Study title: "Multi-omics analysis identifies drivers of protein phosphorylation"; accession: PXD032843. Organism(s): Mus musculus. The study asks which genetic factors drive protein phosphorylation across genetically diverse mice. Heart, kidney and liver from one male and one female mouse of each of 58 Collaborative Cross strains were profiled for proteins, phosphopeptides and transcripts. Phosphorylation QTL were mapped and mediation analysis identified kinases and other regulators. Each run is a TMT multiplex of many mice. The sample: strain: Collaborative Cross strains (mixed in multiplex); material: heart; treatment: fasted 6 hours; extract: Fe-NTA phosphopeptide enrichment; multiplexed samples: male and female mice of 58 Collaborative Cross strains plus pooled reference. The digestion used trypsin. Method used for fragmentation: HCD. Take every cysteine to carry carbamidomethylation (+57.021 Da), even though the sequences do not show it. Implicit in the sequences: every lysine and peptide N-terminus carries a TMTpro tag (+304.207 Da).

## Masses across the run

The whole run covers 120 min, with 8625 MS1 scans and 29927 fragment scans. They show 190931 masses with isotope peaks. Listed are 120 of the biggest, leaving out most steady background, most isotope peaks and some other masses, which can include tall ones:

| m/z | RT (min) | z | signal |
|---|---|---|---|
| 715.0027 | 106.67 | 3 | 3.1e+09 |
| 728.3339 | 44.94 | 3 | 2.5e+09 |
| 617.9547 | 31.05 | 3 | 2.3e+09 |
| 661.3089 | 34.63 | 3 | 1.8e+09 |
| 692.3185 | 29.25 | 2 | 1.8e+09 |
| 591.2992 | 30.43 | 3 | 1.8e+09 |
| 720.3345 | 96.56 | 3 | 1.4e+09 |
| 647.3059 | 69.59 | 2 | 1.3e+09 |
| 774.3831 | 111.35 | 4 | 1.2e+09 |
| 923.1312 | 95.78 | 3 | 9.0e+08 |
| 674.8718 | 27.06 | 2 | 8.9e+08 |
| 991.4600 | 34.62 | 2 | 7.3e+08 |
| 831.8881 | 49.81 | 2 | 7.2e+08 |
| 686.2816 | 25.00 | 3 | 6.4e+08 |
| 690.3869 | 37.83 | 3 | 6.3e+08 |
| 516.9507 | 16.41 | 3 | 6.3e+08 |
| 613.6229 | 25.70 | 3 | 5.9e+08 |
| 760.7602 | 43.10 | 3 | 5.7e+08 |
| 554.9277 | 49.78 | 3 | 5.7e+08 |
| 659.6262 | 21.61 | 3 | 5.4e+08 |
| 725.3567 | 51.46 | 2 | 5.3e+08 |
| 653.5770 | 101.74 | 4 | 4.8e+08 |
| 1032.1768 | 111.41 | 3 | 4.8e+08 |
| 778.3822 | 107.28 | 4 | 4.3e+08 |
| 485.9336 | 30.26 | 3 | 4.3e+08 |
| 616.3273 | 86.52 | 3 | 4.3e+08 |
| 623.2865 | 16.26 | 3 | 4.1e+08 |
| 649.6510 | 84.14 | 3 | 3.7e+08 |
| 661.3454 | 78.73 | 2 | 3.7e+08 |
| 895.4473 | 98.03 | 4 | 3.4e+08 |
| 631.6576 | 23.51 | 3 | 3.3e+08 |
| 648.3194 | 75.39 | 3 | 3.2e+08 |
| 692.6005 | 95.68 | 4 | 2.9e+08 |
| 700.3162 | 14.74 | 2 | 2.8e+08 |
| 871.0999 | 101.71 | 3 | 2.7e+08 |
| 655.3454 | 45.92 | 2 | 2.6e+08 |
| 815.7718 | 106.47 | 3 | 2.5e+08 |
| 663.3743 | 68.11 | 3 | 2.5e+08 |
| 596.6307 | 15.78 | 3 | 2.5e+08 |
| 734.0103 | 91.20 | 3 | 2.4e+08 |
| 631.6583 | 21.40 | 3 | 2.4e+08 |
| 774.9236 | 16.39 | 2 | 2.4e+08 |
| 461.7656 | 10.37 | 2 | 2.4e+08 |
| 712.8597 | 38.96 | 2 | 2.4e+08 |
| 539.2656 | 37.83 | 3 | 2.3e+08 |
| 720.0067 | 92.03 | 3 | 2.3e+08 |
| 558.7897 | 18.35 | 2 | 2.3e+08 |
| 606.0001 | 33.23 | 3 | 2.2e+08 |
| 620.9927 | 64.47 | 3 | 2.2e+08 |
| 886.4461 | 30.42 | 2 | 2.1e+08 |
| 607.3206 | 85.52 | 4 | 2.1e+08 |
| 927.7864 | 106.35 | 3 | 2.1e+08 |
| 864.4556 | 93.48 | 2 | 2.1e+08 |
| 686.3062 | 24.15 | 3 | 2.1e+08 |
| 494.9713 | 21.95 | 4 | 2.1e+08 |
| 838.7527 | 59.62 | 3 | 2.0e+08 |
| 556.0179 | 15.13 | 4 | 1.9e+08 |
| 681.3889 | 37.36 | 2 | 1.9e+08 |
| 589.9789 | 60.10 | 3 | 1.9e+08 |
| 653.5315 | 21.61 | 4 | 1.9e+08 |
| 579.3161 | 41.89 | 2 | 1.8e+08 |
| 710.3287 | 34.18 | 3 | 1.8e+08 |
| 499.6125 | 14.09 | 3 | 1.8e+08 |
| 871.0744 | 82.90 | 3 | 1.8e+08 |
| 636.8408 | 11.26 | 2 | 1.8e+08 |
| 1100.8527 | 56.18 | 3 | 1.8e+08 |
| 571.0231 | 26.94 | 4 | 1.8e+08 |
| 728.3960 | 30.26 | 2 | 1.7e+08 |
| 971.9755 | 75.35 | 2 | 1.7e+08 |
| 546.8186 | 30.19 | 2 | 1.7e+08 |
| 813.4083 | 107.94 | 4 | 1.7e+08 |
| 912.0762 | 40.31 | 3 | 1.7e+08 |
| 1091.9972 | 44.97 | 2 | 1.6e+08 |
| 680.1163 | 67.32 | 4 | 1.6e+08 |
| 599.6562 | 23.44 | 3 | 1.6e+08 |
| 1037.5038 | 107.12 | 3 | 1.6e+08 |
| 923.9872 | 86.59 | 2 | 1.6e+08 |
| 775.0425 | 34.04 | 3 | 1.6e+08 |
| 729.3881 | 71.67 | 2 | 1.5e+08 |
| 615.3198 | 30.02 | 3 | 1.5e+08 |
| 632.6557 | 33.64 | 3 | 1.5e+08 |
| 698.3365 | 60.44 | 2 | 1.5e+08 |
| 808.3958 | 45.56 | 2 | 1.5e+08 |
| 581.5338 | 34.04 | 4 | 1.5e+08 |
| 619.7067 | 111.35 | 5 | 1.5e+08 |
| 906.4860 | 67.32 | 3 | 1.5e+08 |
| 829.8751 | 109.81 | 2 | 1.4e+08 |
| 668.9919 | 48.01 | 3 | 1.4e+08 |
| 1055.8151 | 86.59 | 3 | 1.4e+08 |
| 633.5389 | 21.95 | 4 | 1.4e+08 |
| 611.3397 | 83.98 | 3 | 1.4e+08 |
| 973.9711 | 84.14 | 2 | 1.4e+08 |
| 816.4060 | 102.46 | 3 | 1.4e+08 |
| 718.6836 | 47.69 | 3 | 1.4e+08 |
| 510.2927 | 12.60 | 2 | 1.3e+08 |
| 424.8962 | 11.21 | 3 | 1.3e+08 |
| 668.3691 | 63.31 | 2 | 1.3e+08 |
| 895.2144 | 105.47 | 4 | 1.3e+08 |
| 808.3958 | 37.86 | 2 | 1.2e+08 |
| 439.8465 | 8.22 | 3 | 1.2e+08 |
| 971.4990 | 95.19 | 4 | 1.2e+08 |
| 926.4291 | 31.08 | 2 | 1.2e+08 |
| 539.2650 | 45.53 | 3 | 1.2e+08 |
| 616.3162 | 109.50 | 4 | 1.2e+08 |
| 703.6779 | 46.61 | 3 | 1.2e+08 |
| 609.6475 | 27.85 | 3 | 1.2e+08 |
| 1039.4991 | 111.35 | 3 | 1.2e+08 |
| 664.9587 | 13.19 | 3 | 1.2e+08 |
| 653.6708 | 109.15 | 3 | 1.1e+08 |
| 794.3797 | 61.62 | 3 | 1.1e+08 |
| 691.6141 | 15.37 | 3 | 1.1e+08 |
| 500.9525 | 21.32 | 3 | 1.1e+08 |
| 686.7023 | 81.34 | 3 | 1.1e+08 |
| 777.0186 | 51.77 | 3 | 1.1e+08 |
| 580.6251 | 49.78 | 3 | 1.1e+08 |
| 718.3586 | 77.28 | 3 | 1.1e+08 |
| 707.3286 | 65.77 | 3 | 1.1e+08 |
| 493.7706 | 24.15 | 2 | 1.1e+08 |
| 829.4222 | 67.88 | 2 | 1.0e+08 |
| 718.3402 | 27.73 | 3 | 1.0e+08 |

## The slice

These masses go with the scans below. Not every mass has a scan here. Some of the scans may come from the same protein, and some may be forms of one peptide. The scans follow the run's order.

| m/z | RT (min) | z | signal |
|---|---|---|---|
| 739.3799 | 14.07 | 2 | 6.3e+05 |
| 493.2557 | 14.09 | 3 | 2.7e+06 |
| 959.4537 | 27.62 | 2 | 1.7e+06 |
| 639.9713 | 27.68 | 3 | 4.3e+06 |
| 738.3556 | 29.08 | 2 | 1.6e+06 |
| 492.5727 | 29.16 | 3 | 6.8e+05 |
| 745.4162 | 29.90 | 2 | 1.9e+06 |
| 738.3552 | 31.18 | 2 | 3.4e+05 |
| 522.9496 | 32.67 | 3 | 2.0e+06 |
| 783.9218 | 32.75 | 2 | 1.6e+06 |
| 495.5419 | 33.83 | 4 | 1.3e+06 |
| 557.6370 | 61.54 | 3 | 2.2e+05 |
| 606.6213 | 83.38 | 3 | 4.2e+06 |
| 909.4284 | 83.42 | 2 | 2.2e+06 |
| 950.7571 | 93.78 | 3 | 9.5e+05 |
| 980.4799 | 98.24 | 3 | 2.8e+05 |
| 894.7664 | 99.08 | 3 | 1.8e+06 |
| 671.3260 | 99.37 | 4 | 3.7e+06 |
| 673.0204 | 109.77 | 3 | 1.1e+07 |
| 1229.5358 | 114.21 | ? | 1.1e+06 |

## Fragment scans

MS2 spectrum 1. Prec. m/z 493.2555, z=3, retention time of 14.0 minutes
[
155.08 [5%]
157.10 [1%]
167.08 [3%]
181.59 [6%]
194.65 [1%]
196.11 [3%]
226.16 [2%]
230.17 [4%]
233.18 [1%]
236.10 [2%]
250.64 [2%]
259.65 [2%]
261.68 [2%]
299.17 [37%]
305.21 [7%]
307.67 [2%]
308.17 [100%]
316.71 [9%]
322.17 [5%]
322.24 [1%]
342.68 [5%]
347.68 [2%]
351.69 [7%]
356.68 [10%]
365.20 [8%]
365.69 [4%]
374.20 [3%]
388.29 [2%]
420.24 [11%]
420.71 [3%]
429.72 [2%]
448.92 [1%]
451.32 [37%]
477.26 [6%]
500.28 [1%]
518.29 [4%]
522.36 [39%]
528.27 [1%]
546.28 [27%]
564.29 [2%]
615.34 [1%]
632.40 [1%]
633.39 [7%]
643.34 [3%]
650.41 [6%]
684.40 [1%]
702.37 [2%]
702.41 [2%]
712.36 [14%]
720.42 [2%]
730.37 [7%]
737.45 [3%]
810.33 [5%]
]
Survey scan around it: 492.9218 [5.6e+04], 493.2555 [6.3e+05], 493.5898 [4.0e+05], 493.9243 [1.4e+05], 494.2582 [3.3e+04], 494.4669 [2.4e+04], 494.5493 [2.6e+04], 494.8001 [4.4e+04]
Ions assigned:
522.36 y2+
451.32 y1+
546.28 b3-H3PO4+
420.24 b1+
305.21 whole tag
633.39 y3-NH3+
730.37 b5-H3PO4+
477.26 b2+
650.41 y3+
810.33 b5-H2O+
737.45 y4+
643.34 b4-H3PO4+
720.42 y4-NH3+
226.16 y1++
261.68 y2++
632.40 y3-H2O+
Proposed peptide: DGS[+79.9663]PSQAK, probability 0.99
Source protein: Ribosome-binding protein 1 (Rrbp1, Q99PL5)

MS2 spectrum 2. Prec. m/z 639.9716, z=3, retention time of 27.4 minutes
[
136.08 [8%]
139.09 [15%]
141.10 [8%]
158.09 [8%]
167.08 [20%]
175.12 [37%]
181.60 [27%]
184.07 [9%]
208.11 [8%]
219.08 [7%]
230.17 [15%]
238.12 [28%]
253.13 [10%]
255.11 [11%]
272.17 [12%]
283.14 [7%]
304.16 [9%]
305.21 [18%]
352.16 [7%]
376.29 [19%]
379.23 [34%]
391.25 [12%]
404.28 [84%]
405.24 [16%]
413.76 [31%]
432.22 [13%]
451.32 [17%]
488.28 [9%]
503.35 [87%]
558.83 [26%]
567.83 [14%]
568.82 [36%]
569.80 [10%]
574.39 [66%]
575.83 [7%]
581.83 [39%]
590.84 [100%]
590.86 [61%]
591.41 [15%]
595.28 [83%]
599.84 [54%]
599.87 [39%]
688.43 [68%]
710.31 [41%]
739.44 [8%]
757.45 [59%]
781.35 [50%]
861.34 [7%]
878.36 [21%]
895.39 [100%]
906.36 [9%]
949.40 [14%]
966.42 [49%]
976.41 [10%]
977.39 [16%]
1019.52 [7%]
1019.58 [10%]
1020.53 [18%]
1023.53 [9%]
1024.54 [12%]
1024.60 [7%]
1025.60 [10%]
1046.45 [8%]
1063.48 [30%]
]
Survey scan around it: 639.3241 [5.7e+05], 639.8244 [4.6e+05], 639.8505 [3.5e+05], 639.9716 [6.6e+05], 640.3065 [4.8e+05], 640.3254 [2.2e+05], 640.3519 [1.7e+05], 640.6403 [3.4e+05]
Ions assigned:
895.39 y7+
503.35 b2+
404.28 b1+
595.28 y4+
688.43 b4+
574.39 b3+
757.45 b5-H3PO4+
781.35 y6+
966.42 y8+
710.31 y5+
175.12 y1+
1063.48 y9+
878.36 y7-NH3+
376.29 a1+
305.21 whole tag
949.40 y8-NH3+
432.22 y3+
304.16 y2+
158.09 y1-NH3+
136.08 imm. Y
1046.45 y9-NH3+
283.14 internal PAN
Proposed peptide: VVANS[+79.9663]PANADYQER, probability 0.99
Source protein: Isoform 2 of LIM domain-binding protein 3 (Ldb3, Q9JKS4-2) (or a close relative)

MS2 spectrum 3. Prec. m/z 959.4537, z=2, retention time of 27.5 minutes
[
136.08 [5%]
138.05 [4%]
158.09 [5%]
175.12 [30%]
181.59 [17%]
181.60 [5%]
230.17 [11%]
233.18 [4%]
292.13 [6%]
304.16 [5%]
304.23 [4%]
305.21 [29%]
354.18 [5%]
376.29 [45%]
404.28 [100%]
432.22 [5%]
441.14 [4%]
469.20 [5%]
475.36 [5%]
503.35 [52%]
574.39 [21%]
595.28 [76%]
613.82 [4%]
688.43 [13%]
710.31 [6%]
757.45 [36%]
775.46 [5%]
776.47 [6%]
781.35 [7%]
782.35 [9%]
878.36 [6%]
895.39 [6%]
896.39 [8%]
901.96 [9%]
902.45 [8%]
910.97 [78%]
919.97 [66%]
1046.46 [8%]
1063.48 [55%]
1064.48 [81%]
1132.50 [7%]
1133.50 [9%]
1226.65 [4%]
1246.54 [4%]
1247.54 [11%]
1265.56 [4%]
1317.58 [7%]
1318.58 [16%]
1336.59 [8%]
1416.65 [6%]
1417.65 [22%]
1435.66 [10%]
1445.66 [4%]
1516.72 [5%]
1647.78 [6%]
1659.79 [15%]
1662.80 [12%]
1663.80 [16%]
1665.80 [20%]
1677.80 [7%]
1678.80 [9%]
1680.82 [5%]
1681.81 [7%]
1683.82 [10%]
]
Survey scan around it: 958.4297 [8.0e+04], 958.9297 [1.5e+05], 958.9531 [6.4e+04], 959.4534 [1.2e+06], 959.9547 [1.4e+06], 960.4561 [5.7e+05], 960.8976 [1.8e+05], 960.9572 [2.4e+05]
The same neutral mass as scan 2, at another charge and at about the same time. Shared peaks include that scan's y1+, y2+, y3+, y4+, y5+, y6+, y7+ and y9+.
Ions assigned:
404.28 b1+
595.28 y4+
1063.48 y9+
503.35 b2+
376.29 a1+
757.45 b5-H3PO4+
175.12 y1+
305.21 whole tag
574.39 b3+
688.43 b4+
1133.50 y10-H3PO4+ 13C
1046.46 y9-NH3+
1317.58 y12-H3PO4+
1132.50 y10-H3PO4+
781.35 y6+
1416.65 y13-H3PO4+
292.13 internal YQ
710.31 y5+
895.39 y7+
878.36 y7-NH3+
469.20 internal PANAD
432.22 y3+
136.08 imm. Y
158.09 y1-NH3+
304.16 y2+
354.18 internal PANA
475.36 a2+
1246.54 y11-H3PO4+
Proposed peptide: VVANS[+79.9663]PANADYQER, probability 0.99
Source protein: Isoform 2 of LIM domain-binding protein 3 (Ldb3, Q9JKS4-2) (or a close relative)

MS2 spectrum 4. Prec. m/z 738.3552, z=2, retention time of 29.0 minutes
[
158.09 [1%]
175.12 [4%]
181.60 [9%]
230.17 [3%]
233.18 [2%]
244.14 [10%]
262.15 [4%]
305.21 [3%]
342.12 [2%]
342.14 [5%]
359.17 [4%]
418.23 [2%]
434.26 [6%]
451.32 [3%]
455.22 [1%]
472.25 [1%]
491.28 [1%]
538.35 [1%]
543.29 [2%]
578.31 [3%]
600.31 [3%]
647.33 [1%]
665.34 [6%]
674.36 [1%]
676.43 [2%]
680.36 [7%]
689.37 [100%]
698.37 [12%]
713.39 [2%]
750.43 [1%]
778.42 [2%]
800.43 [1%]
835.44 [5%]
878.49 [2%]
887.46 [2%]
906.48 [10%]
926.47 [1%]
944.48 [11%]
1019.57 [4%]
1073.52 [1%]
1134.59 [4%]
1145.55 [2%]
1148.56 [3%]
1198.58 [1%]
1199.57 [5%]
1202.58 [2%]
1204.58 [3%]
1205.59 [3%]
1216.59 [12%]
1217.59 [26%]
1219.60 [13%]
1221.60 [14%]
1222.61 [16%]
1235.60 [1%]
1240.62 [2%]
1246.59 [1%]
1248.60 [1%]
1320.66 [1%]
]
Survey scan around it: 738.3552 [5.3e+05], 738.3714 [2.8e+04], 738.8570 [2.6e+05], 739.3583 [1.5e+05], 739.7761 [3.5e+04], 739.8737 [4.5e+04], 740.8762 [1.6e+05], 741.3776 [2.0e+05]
Ions assigned:
689.37 precursor-H3PO4++
944.48 y10-H3PO4+
244.14 y2-H3PO4+
906.48 b7+
665.34 b4+
434.26 b1+
835.44 b6+
175.12 y1+
1134.59 b9+
359.17 y3-H3PO4+
1019.57 b8+
305.21 whole tag
600.31 y6-H3PO4+
578.31 b3+
778.42 b5+
878.49 a7+
543.29 y5-H3PO4+
887.46 y9-H3PO4+
713.39 y7-H3PO4+
342.12 y2+
750.43 a5+
647.33 b4-H2O+
158.09 y1-NH3+
800.43 y8-H3PO4+
491.28 b2+
472.25 y4-H3PO4+
Proposed peptide: EGSSIGAIDS[+79.9663]R, probability 0.99
Source protein: Citrate synthase, mitochondrial (Cs, Q9CZU6)

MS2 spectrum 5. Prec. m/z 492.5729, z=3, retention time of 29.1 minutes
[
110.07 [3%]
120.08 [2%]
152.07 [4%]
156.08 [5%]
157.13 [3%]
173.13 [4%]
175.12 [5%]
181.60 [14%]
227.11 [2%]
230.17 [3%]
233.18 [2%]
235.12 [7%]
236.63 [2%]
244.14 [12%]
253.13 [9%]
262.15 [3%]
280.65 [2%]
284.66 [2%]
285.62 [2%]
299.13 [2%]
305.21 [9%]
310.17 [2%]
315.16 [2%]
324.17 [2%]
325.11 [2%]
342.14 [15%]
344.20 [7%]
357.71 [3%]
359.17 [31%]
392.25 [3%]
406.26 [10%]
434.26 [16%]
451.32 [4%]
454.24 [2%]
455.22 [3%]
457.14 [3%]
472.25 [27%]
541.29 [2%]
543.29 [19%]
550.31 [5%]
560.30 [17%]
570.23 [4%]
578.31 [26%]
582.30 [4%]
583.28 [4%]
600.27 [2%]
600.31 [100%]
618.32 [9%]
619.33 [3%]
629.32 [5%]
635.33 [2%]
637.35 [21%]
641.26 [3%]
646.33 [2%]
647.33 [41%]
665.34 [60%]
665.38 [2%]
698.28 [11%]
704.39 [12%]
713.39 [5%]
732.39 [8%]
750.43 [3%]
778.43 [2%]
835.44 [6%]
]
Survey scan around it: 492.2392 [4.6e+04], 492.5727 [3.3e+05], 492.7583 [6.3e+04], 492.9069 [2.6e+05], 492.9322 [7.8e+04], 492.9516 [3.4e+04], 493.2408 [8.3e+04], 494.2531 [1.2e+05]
The same neutral mass as scan 4, at another charge and at about the same time. Recurring here: that scan's b1+, b3+, b4+, b5+, b6+ and y1+.
Ions assigned:
600.31 y6-H3PO4+
665.34 b4+
647.33 b4-H2O+
359.17 y3-H3PO4+
472.25 y4-H3PO4+
578.31 b3+
637.35 a4+
543.29 y5-H3PO4+
560.30 b3-H2O+
434.26 b1+
244.14 y2-H3PO4+
698.28 y6+
406.26 a1+
305.21 whole tag
835.44 b6+
550.31 a3+
175.12 y1+
713.39 y7-H3PO4+
570.23 y4+
457.14 y3+
750.43 a5+
641.26 y5+
285.62 y4++
778.43 b5+
236.63 y4-H3PO4++
Proposed peptide: EGSSIGAIDS[+79.9663]R, probability 0.99
Source protein: Citrate synthase, mitochondrial (Cs, Q9CZU6)

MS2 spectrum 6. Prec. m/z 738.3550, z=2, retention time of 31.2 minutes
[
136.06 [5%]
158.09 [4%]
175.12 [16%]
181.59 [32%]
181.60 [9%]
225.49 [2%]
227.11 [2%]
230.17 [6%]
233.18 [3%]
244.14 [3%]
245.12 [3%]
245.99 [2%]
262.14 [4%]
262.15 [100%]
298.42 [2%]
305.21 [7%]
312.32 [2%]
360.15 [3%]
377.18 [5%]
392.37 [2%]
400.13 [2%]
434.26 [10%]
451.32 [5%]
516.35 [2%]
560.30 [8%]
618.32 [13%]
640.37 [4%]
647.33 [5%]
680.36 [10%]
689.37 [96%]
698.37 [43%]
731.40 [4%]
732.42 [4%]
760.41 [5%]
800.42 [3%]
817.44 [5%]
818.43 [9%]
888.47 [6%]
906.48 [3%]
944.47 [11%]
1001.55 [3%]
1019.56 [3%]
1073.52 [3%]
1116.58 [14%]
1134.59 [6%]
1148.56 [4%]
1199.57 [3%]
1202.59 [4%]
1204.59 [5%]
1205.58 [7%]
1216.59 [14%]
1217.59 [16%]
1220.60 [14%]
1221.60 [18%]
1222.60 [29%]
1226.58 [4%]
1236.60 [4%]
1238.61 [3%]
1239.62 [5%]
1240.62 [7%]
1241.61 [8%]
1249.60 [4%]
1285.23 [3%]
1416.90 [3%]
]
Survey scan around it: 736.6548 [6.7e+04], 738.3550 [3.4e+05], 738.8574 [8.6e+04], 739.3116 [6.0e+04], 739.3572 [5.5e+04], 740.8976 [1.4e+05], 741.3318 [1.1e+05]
Ions assigned:
262.15 y2+
689.37 precursor-H3PO4++
175.12 y1+
1116.58 b9-H3PO4+
618.32 y6+
944.47 y10-H3PO4+
434.26 b1+
818.43 y8+
560.30 b3-H3PO4+
305.21 whole tag
888.47 b7-H3PO4+
647.33 b4-H3PO4+
760.41 b5-H3PO4+
377.18 y3+
817.44 b6-H3PO4+
158.09 y1-NH3+
731.40 y7+
244.14 y2-H2O+
245.12 y2-NH3+
1001.55 b8-H3PO4+
360.15 y3-NH3+
800.42 y8-H2O+
Proposed peptide: EGS[+79.9663]SIGAIDSR, probability 0.98
Source protein: Citrate synthase, mitochondrial (Cs, Q9CZU6)

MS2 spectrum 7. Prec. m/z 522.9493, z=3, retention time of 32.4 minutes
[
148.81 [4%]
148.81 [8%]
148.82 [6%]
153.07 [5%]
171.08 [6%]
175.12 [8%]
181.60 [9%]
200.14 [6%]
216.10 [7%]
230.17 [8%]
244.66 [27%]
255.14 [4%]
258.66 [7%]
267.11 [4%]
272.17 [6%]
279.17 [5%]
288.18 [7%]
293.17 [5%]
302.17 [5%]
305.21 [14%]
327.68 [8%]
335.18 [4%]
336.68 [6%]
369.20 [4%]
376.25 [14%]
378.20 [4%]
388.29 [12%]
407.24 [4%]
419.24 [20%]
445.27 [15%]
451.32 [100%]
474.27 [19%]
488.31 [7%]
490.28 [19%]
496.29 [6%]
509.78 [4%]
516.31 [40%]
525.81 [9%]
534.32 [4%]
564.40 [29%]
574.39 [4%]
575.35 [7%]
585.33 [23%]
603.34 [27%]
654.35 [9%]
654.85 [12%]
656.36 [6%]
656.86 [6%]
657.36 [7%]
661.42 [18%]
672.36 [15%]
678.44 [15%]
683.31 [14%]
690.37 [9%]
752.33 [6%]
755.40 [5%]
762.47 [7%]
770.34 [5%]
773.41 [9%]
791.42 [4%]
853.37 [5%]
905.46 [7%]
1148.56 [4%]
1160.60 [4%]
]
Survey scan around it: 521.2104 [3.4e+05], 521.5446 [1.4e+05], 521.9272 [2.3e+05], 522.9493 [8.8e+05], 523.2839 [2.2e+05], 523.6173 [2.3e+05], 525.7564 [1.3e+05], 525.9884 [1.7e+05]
Ions assigned:
451.32 y1+
516.31 b3-H3PO4+
564.40 y2+
603.34 b4-H3PO4+
490.28 precursor-H3PO4+++
661.42 y3-NH3+
445.27 b2-H3PO4+
678.44 y3+
376.25 b1+
683.31 b4-H2O+
305.21 whole tag
690.37 b5-H3PO4+
216.10 internal TN
905.46 b7-H3PO4+
762.47 y4-NH3+
770.34 b5-H2O+
791.42 b6-H3PO4+
Proposed peptide: AS[+79.9663]ASSTNLK, probability 0.99
Source protein: Citrate synthase, mitochondrial (Cs, Q9CZU6)

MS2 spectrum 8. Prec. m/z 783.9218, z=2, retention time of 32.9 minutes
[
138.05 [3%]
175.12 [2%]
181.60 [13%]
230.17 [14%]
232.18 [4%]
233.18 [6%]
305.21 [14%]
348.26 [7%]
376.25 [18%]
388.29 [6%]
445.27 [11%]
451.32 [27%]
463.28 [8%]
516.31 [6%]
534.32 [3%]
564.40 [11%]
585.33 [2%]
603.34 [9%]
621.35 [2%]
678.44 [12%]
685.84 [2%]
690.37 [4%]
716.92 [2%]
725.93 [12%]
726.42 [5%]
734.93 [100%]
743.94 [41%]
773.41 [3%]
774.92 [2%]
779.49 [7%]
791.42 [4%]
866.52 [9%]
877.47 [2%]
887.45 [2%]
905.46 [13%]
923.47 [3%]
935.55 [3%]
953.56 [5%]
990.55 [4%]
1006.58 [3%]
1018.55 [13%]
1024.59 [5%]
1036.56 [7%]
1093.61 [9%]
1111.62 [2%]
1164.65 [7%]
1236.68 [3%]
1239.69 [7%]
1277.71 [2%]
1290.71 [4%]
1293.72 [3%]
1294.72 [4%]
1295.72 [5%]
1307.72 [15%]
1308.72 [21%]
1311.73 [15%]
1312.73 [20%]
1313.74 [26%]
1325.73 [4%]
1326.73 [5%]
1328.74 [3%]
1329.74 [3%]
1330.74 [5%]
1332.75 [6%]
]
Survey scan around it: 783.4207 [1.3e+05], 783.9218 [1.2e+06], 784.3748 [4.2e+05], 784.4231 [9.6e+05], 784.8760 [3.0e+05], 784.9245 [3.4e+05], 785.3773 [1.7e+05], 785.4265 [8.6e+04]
Same neutral mass as scan 7, in a different charge state and at about the same time. Shared peaks include scan 7's b1+, y1+, y2+ and y3+.
Ions assigned:
734.93 precursor-H3PO4++
451.32 y1+
376.25 b1+
305.21 whole tag
905.46 b7-H3PO4+
1018.55 b8-H3PO4+
678.44 y3+
445.27 b2-H3PO4+
564.40 y2+
1093.61 y8-H3PO4+
866.52 y5+
603.34 b4-H3PO4+
348.26 a1+
779.49 y4+
516.31 b3-H3PO4+
953.56 y6+
1024.59 y7+
791.42 b6-H3PO4+
690.37 b5-H3PO4+
935.55 y6-H2O+
1006.58 y7-H2O+
774.92 precursor-H2O++
Proposed peptide: AS[+79.9663]ASSTNLK, probability 0.50; or ASAS[+79.9663]STNLK, probability 0.35; or ASASS[+79.9663]TNLK, probability 0.15
Source protein: Citrate synthase, mitochondrial (Cs, Q9CZU6)

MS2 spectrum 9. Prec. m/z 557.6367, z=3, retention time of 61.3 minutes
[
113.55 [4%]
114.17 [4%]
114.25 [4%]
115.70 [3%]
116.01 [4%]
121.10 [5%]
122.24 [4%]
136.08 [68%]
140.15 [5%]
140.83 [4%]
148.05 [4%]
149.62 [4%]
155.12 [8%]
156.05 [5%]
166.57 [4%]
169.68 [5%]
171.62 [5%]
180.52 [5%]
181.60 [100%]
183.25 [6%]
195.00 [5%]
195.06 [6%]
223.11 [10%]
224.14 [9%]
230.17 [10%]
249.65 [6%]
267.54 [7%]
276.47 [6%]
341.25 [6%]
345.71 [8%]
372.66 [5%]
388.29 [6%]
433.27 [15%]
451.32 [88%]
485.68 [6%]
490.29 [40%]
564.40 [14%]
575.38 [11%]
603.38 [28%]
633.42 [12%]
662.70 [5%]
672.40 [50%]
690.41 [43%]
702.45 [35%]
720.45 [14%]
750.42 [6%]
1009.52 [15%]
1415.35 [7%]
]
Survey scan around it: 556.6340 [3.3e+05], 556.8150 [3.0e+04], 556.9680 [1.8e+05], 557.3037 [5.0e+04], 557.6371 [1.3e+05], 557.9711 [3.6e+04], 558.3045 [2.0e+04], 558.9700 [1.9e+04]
Ions assigned:
451.32 y1+
136.08 imm. Y
672.40 b4-H2O+
690.41 b4+
490.29 b2+
603.38 b3+
1009.52 b7-H3PO4+
433.27 b1+
720.45 y4-H3PO4+
564.40 y2+
633.42 y3-H3PO4+
575.38 a3+
Proposed peptide: QGLSYSS[+79.9663]LK, probability 0.80; or QGLSYS[+79.9663]SLK, probability 0.20
Source protein: Interleukin-1 receptor accessory protein (Il1rap, Q61730)

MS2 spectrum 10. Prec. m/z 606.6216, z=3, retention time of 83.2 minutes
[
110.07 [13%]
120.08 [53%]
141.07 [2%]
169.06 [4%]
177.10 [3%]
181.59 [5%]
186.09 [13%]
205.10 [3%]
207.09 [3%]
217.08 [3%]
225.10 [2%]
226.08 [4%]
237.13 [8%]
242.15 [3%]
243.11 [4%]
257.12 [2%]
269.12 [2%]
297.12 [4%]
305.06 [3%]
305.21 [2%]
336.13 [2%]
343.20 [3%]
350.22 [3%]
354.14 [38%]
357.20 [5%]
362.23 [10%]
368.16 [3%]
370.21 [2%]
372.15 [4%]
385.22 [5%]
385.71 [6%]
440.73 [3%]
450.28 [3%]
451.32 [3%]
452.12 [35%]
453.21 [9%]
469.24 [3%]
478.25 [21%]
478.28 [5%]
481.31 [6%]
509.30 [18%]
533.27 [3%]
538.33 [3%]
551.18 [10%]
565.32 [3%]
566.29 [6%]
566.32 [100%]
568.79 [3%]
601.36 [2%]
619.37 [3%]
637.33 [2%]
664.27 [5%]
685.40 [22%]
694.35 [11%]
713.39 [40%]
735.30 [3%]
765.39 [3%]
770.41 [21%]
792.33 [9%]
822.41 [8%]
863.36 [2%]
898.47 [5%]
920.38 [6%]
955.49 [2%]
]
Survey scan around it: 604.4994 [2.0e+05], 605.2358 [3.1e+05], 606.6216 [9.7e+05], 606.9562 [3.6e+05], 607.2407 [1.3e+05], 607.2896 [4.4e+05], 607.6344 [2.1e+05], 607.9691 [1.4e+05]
Ions assigned:
566.32 b3+
120.08 imm. F
713.39 b4+
354.14 y3-H3PO4+
452.12 y3+
685.40 a4+
770.41 b5+
509.30 b2+
110.07 imm. H
186.09 internal GQ
694.35 y7-H3PO4+
362.23 b1+
551.18 y4+
453.21 y4-H3PO4+
792.33 y7+
237.13 internal VH
822.41 y9-H3PO4+
481.31 a2+
566.29 y5-H3PO4+
920.38 y9+
664.27 y5+
898.47 b6+
243.11 internal GQG
205.10 internal FG
242.15 internal GAL
765.39 y8-H3PO4+
177.10 internal FG-CO
350.22 internal LVH
735.30 y6+
217.08 y2-H3PO4+
538.33 a3+
368.16 y6++
305.06 internal HS[+79.9663]
637.33 y6-H3PO4+
955.49 b7+
257.12 internal QGA
305.21 whole tag
863.36 y8+
Proposed peptide: GFGFGQGAGALVHS[+79.9663]E, probability 0.99
Source protein: Cysteine and glycine-rich protein 1 (Csrp1, P97315)

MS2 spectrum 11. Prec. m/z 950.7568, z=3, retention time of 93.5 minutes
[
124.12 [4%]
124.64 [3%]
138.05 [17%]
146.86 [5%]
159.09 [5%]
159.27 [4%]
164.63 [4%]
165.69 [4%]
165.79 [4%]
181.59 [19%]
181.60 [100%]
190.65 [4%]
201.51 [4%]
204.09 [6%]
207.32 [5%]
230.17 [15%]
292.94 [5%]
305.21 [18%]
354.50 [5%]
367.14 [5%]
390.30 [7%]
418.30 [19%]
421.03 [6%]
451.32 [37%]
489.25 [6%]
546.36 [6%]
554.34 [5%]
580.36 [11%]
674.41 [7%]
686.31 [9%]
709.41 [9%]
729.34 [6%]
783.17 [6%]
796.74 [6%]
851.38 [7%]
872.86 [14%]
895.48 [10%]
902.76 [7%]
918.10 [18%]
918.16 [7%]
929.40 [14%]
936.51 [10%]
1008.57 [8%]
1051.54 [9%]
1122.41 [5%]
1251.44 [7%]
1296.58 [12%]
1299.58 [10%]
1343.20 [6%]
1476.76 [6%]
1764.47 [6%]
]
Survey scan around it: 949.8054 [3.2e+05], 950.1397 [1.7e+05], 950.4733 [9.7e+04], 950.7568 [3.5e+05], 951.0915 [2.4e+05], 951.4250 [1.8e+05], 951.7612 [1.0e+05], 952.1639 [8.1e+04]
Ions assigned: no assignments
Proposed peptide: unknown

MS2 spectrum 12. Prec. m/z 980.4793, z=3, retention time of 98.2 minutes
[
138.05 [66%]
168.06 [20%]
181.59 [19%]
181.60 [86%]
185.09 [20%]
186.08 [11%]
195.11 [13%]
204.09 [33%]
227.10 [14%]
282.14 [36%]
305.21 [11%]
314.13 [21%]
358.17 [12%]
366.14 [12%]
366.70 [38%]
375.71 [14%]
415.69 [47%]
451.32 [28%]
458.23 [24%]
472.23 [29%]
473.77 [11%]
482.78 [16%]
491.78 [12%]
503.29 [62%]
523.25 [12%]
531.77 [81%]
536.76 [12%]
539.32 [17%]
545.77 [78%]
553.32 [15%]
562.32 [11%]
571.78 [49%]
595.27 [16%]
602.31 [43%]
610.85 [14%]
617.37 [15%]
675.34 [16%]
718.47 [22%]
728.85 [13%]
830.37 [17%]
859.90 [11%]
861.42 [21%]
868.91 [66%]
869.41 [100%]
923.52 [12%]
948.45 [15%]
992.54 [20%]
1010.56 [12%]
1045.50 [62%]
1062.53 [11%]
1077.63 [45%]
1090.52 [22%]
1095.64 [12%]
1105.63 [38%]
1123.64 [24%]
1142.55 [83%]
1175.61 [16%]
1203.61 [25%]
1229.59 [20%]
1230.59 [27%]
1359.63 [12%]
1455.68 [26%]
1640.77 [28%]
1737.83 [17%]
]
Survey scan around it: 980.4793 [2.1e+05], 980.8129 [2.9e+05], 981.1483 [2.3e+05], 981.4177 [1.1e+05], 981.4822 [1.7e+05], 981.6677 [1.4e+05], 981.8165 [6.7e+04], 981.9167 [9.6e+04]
Ions assigned:
869.41 y16++ 13C
1142.55 y10+
545.77 b6++
868.91 y16++
503.29 y4+
1045.50 y9+
571.78 y10++
415.69 b4++
602.31 b7++
366.70 b4-H3PO4++
1105.63 b7-H3PO4+
282.14 internal PPS
472.23 b5++
1230.59 y11+ 13C
1455.68 y13+
1203.61 b7+
1090.52 b6+
861.42 y7+
314.13 internal SPE
1229.59 y11+
185.09 internal PS
992.54 b6-H3PO4+
830.37 b4+
1175.61 a7+
595.27 internal PPSPES
675.34 y6+
617.37 b3-H3PO4+
553.32 b7-H3PO4++
948.45 y8+
227.10 internal PE
195.11 internal PP
523.25 y9++
358.17 b3++
536.76 b6-H2O++
305.21 whole tag
859.90 y16-H2O++
1062.53 a6+
Proposed peptide: SRS[+79.9663]DLFLPPSPESPPSWGDNLTR, probability 0.70; or S[+79.9663]RSDLFLPPSPESPPSWGDNLTR, probability 0.30
Source protein: Dual specificity testis-specific protein kinase 1 (Tesk1, O70146)

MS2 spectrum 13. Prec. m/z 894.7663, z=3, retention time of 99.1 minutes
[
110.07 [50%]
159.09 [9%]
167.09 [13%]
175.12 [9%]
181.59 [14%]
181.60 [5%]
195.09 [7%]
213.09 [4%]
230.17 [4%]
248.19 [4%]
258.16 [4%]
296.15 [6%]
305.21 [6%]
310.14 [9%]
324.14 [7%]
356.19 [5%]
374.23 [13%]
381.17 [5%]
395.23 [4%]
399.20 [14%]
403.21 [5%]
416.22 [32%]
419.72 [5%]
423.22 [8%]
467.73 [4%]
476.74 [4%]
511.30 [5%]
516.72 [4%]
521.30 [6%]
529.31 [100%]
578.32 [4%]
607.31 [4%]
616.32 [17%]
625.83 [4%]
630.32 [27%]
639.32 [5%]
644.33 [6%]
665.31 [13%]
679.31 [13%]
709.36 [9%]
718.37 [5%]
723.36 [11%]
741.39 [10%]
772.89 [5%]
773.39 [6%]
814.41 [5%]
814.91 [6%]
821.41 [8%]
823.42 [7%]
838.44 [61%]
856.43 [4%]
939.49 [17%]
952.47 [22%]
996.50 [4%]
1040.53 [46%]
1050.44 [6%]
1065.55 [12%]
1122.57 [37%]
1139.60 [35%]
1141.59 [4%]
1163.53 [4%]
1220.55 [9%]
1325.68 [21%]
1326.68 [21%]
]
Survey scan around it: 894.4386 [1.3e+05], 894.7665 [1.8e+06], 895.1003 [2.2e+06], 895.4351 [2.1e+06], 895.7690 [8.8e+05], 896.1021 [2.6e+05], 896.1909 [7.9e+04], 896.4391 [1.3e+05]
Ions assigned:
529.31 y5+
838.44 y8+
110.07 imm. H
1040.53 y10+
1122.57 b9-H3PO4+
1139.60 y11+
416.22 y4+
630.32 b10-H3PO4++
952.47 b7-H3PO4+
1326.68 y12+ 13C
1325.68 y12+
939.49 y9+
399.20 y4-NH3+
167.09 internal GH-CO
679.31 b10++
1065.55 b8-H3PO4+
723.36 b11-H3PO4++
741.39 y7+
159.09 imm. W
175.12 y1+
1220.55 b9+
310.14 internal PPD
821.41 y8-NH3+
423.22 internal PPDI
823.42 b6-H3PO4+
195.09 internal GH
324.14 internal HW
296.15 internal HW-CO
1050.44 b7+
773.39 b12-H3PO4++ 13C
644.33 y6+
305.21 whole tag
521.30 b2-H3PO4+
419.72 y8++
511.30 y5-H2O+
772.89 b12-H3PO4++
381.17 internal GHW
1163.53 b8+
578.32 b3-H3PO4+
213.09 internal PD
Proposed peptide: S[+79.9663]FGSGTELGHWVTTPPDIPGSR, probability 0.98
Source protein: Mitochondrial outer membrane protein SLC25A46 (Slc25a46, Q9CQS4)

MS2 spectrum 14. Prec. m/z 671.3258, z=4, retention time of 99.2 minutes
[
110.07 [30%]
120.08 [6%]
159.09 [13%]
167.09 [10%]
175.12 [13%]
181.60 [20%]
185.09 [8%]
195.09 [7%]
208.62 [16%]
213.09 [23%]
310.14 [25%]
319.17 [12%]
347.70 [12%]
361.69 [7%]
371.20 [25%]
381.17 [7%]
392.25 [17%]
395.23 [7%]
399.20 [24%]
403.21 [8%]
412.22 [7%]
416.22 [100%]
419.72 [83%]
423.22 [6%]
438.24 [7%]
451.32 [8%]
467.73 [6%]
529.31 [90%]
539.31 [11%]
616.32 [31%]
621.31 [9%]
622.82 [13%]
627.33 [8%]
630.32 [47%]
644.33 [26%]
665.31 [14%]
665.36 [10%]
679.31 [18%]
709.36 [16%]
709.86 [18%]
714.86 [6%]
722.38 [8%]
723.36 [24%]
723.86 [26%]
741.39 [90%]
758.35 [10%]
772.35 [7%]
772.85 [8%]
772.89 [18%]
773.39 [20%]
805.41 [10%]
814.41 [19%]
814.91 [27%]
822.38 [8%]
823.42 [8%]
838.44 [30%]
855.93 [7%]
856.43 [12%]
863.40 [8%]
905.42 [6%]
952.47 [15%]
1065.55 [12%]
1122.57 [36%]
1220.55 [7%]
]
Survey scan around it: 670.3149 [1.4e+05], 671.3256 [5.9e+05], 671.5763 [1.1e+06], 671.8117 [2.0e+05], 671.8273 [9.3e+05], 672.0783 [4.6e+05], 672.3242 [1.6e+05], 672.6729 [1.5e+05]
The same neutral mass as scan 13, in a different charge state and at about the same time. A modification may sit on another residue here, which would move the fragments between the two sites. Shared peaks include scan 13's b10++, y1+, y4+, y5+, y6+, y7+, y8+ and y8++.
Ions assigned:
416.22 y4+
529.31 y5+
741.39 y7+
419.72 y8++
630.32 b10-H3PO4++
1122.57 b9-H3PO4+
838.44 y8+
110.07 imm. H
723.86 b11-H3PO4++ 13C
644.33 y6+
371.20 y7++
310.14 internal PPD
399.20 y4-NH3+
723.36 b11-H3PO4++
213.09 internal PD
773.39 b12-H3PO4++ 13C
679.31 b10++
772.89 b12-H3PO4++
392.25 b1+
208.62 y4++
952.47 b7-H3PO4+
159.09 imm. W
175.12 y1+
1065.55 b8-H3PO4+
319.17 y3+
539.31 b2+
167.09 internal GH-CO
665.36 b4-H3PO4+
823.42 b6-H3PO4+
722.38 b5-H3PO4+
185.09 internal PD-CO
772.85 b11++ 13C
863.40 b13-H2O++
772.35 b11++
381.17 internal GHW
1220.55 b9+
195.09 internal GH
120.08 imm. F
423.22 internal PPDI
Proposed peptide: SFGS[+79.9663]GTELGHWVTTPPDIPGSR, probability 0.95
Source protein: Mitochondrial outer membrane protein SLC25A46 (Slc25a46, Q9CQS4)

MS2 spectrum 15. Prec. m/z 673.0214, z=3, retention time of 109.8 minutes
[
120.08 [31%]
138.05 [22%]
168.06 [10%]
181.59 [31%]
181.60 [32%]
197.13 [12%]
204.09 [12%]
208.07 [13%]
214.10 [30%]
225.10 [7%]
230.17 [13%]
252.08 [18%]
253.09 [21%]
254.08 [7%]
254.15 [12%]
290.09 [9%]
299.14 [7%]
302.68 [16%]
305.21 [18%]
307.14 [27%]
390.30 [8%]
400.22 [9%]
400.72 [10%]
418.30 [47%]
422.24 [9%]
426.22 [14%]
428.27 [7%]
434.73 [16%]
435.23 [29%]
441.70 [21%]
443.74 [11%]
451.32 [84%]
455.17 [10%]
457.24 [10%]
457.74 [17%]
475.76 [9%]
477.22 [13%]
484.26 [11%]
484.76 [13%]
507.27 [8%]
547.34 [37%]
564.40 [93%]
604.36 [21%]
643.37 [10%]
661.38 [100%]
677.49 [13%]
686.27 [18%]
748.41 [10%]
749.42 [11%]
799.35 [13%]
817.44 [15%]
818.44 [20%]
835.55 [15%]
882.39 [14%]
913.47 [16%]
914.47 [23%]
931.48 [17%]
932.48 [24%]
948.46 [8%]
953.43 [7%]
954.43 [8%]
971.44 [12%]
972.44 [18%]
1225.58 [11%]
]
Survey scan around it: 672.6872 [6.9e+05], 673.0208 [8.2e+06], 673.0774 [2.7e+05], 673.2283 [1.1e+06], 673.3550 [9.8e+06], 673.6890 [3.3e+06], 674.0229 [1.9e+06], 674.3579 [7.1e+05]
Ions assigned: no assignments
Proposed peptide: no reliable match

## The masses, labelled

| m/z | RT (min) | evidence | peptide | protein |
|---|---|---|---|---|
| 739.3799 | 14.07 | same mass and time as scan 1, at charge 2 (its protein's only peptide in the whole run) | DGS[+79.9663]PSQAK | Rrbp1 (rests on one peptide) |
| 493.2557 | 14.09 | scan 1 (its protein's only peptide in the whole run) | DGS[+79.9663]PSQAK | Rrbp1 (rests on one peptide) |
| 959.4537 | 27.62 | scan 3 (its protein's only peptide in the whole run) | VVANS[+79.9663]PANADYQER | Ldb3 (or a close relative) (rests on one peptide) |
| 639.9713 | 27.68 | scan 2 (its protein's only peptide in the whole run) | VVANS[+79.9663]PANADYQER | Ldb3 (or a close relative) (rests on one peptide) |
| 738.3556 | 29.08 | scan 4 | EGSSIGAIDS[+79.9663]R | Cs |
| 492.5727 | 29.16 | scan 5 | EGSSIGAIDS[+79.9663]R | Cs |
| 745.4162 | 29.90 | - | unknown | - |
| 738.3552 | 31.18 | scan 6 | EGS[+79.9663]SIGAIDSR | Cs |
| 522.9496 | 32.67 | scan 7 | AS[+79.9663]ASSTNLK | Cs |
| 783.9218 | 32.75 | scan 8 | AS[+79.9663]ASSTNLK (site uncertain) | Cs |
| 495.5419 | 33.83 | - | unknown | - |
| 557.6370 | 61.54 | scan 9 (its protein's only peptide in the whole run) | QGLSYSS[+79.9663]LK (site uncertain) | Il1rap (rests on one peptide) |
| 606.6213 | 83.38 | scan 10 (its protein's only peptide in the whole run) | GFGFGQGAGALVHS[+79.9663]E | Csrp1 (rests on one peptide) |
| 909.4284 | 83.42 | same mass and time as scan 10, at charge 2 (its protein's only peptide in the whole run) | GFGFGQGAGALVHS[+79.9663]E | Csrp1 (rests on one peptide) |
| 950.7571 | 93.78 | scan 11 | unknown | - |
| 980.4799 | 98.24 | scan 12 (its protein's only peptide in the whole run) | SRS[+79.9663]DLFLPPSPESPPSWGDNLTR (site uncertain) | Tesk1 (rests on one peptide) |
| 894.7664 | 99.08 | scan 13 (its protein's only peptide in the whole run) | S[+79.9663]FGSGTELGHWVTTPPDIPGSR | Slc25a46 (rests on one peptide) |
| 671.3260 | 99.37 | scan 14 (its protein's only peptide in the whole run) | SFGS[+79.9663]GTELGHWVTTPPDIPGSR | Slc25a46 (rests on one peptide) |
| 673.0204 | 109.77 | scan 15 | unknown | - |
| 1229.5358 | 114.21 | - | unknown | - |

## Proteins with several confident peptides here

- Scans 4, 5, 6, 7 and 8: 2 peptides of Citrate synthase, mitochondrial (Cs, Q9CZU6). These scans cover residues 26-34 and 223-233 of its 464 residues.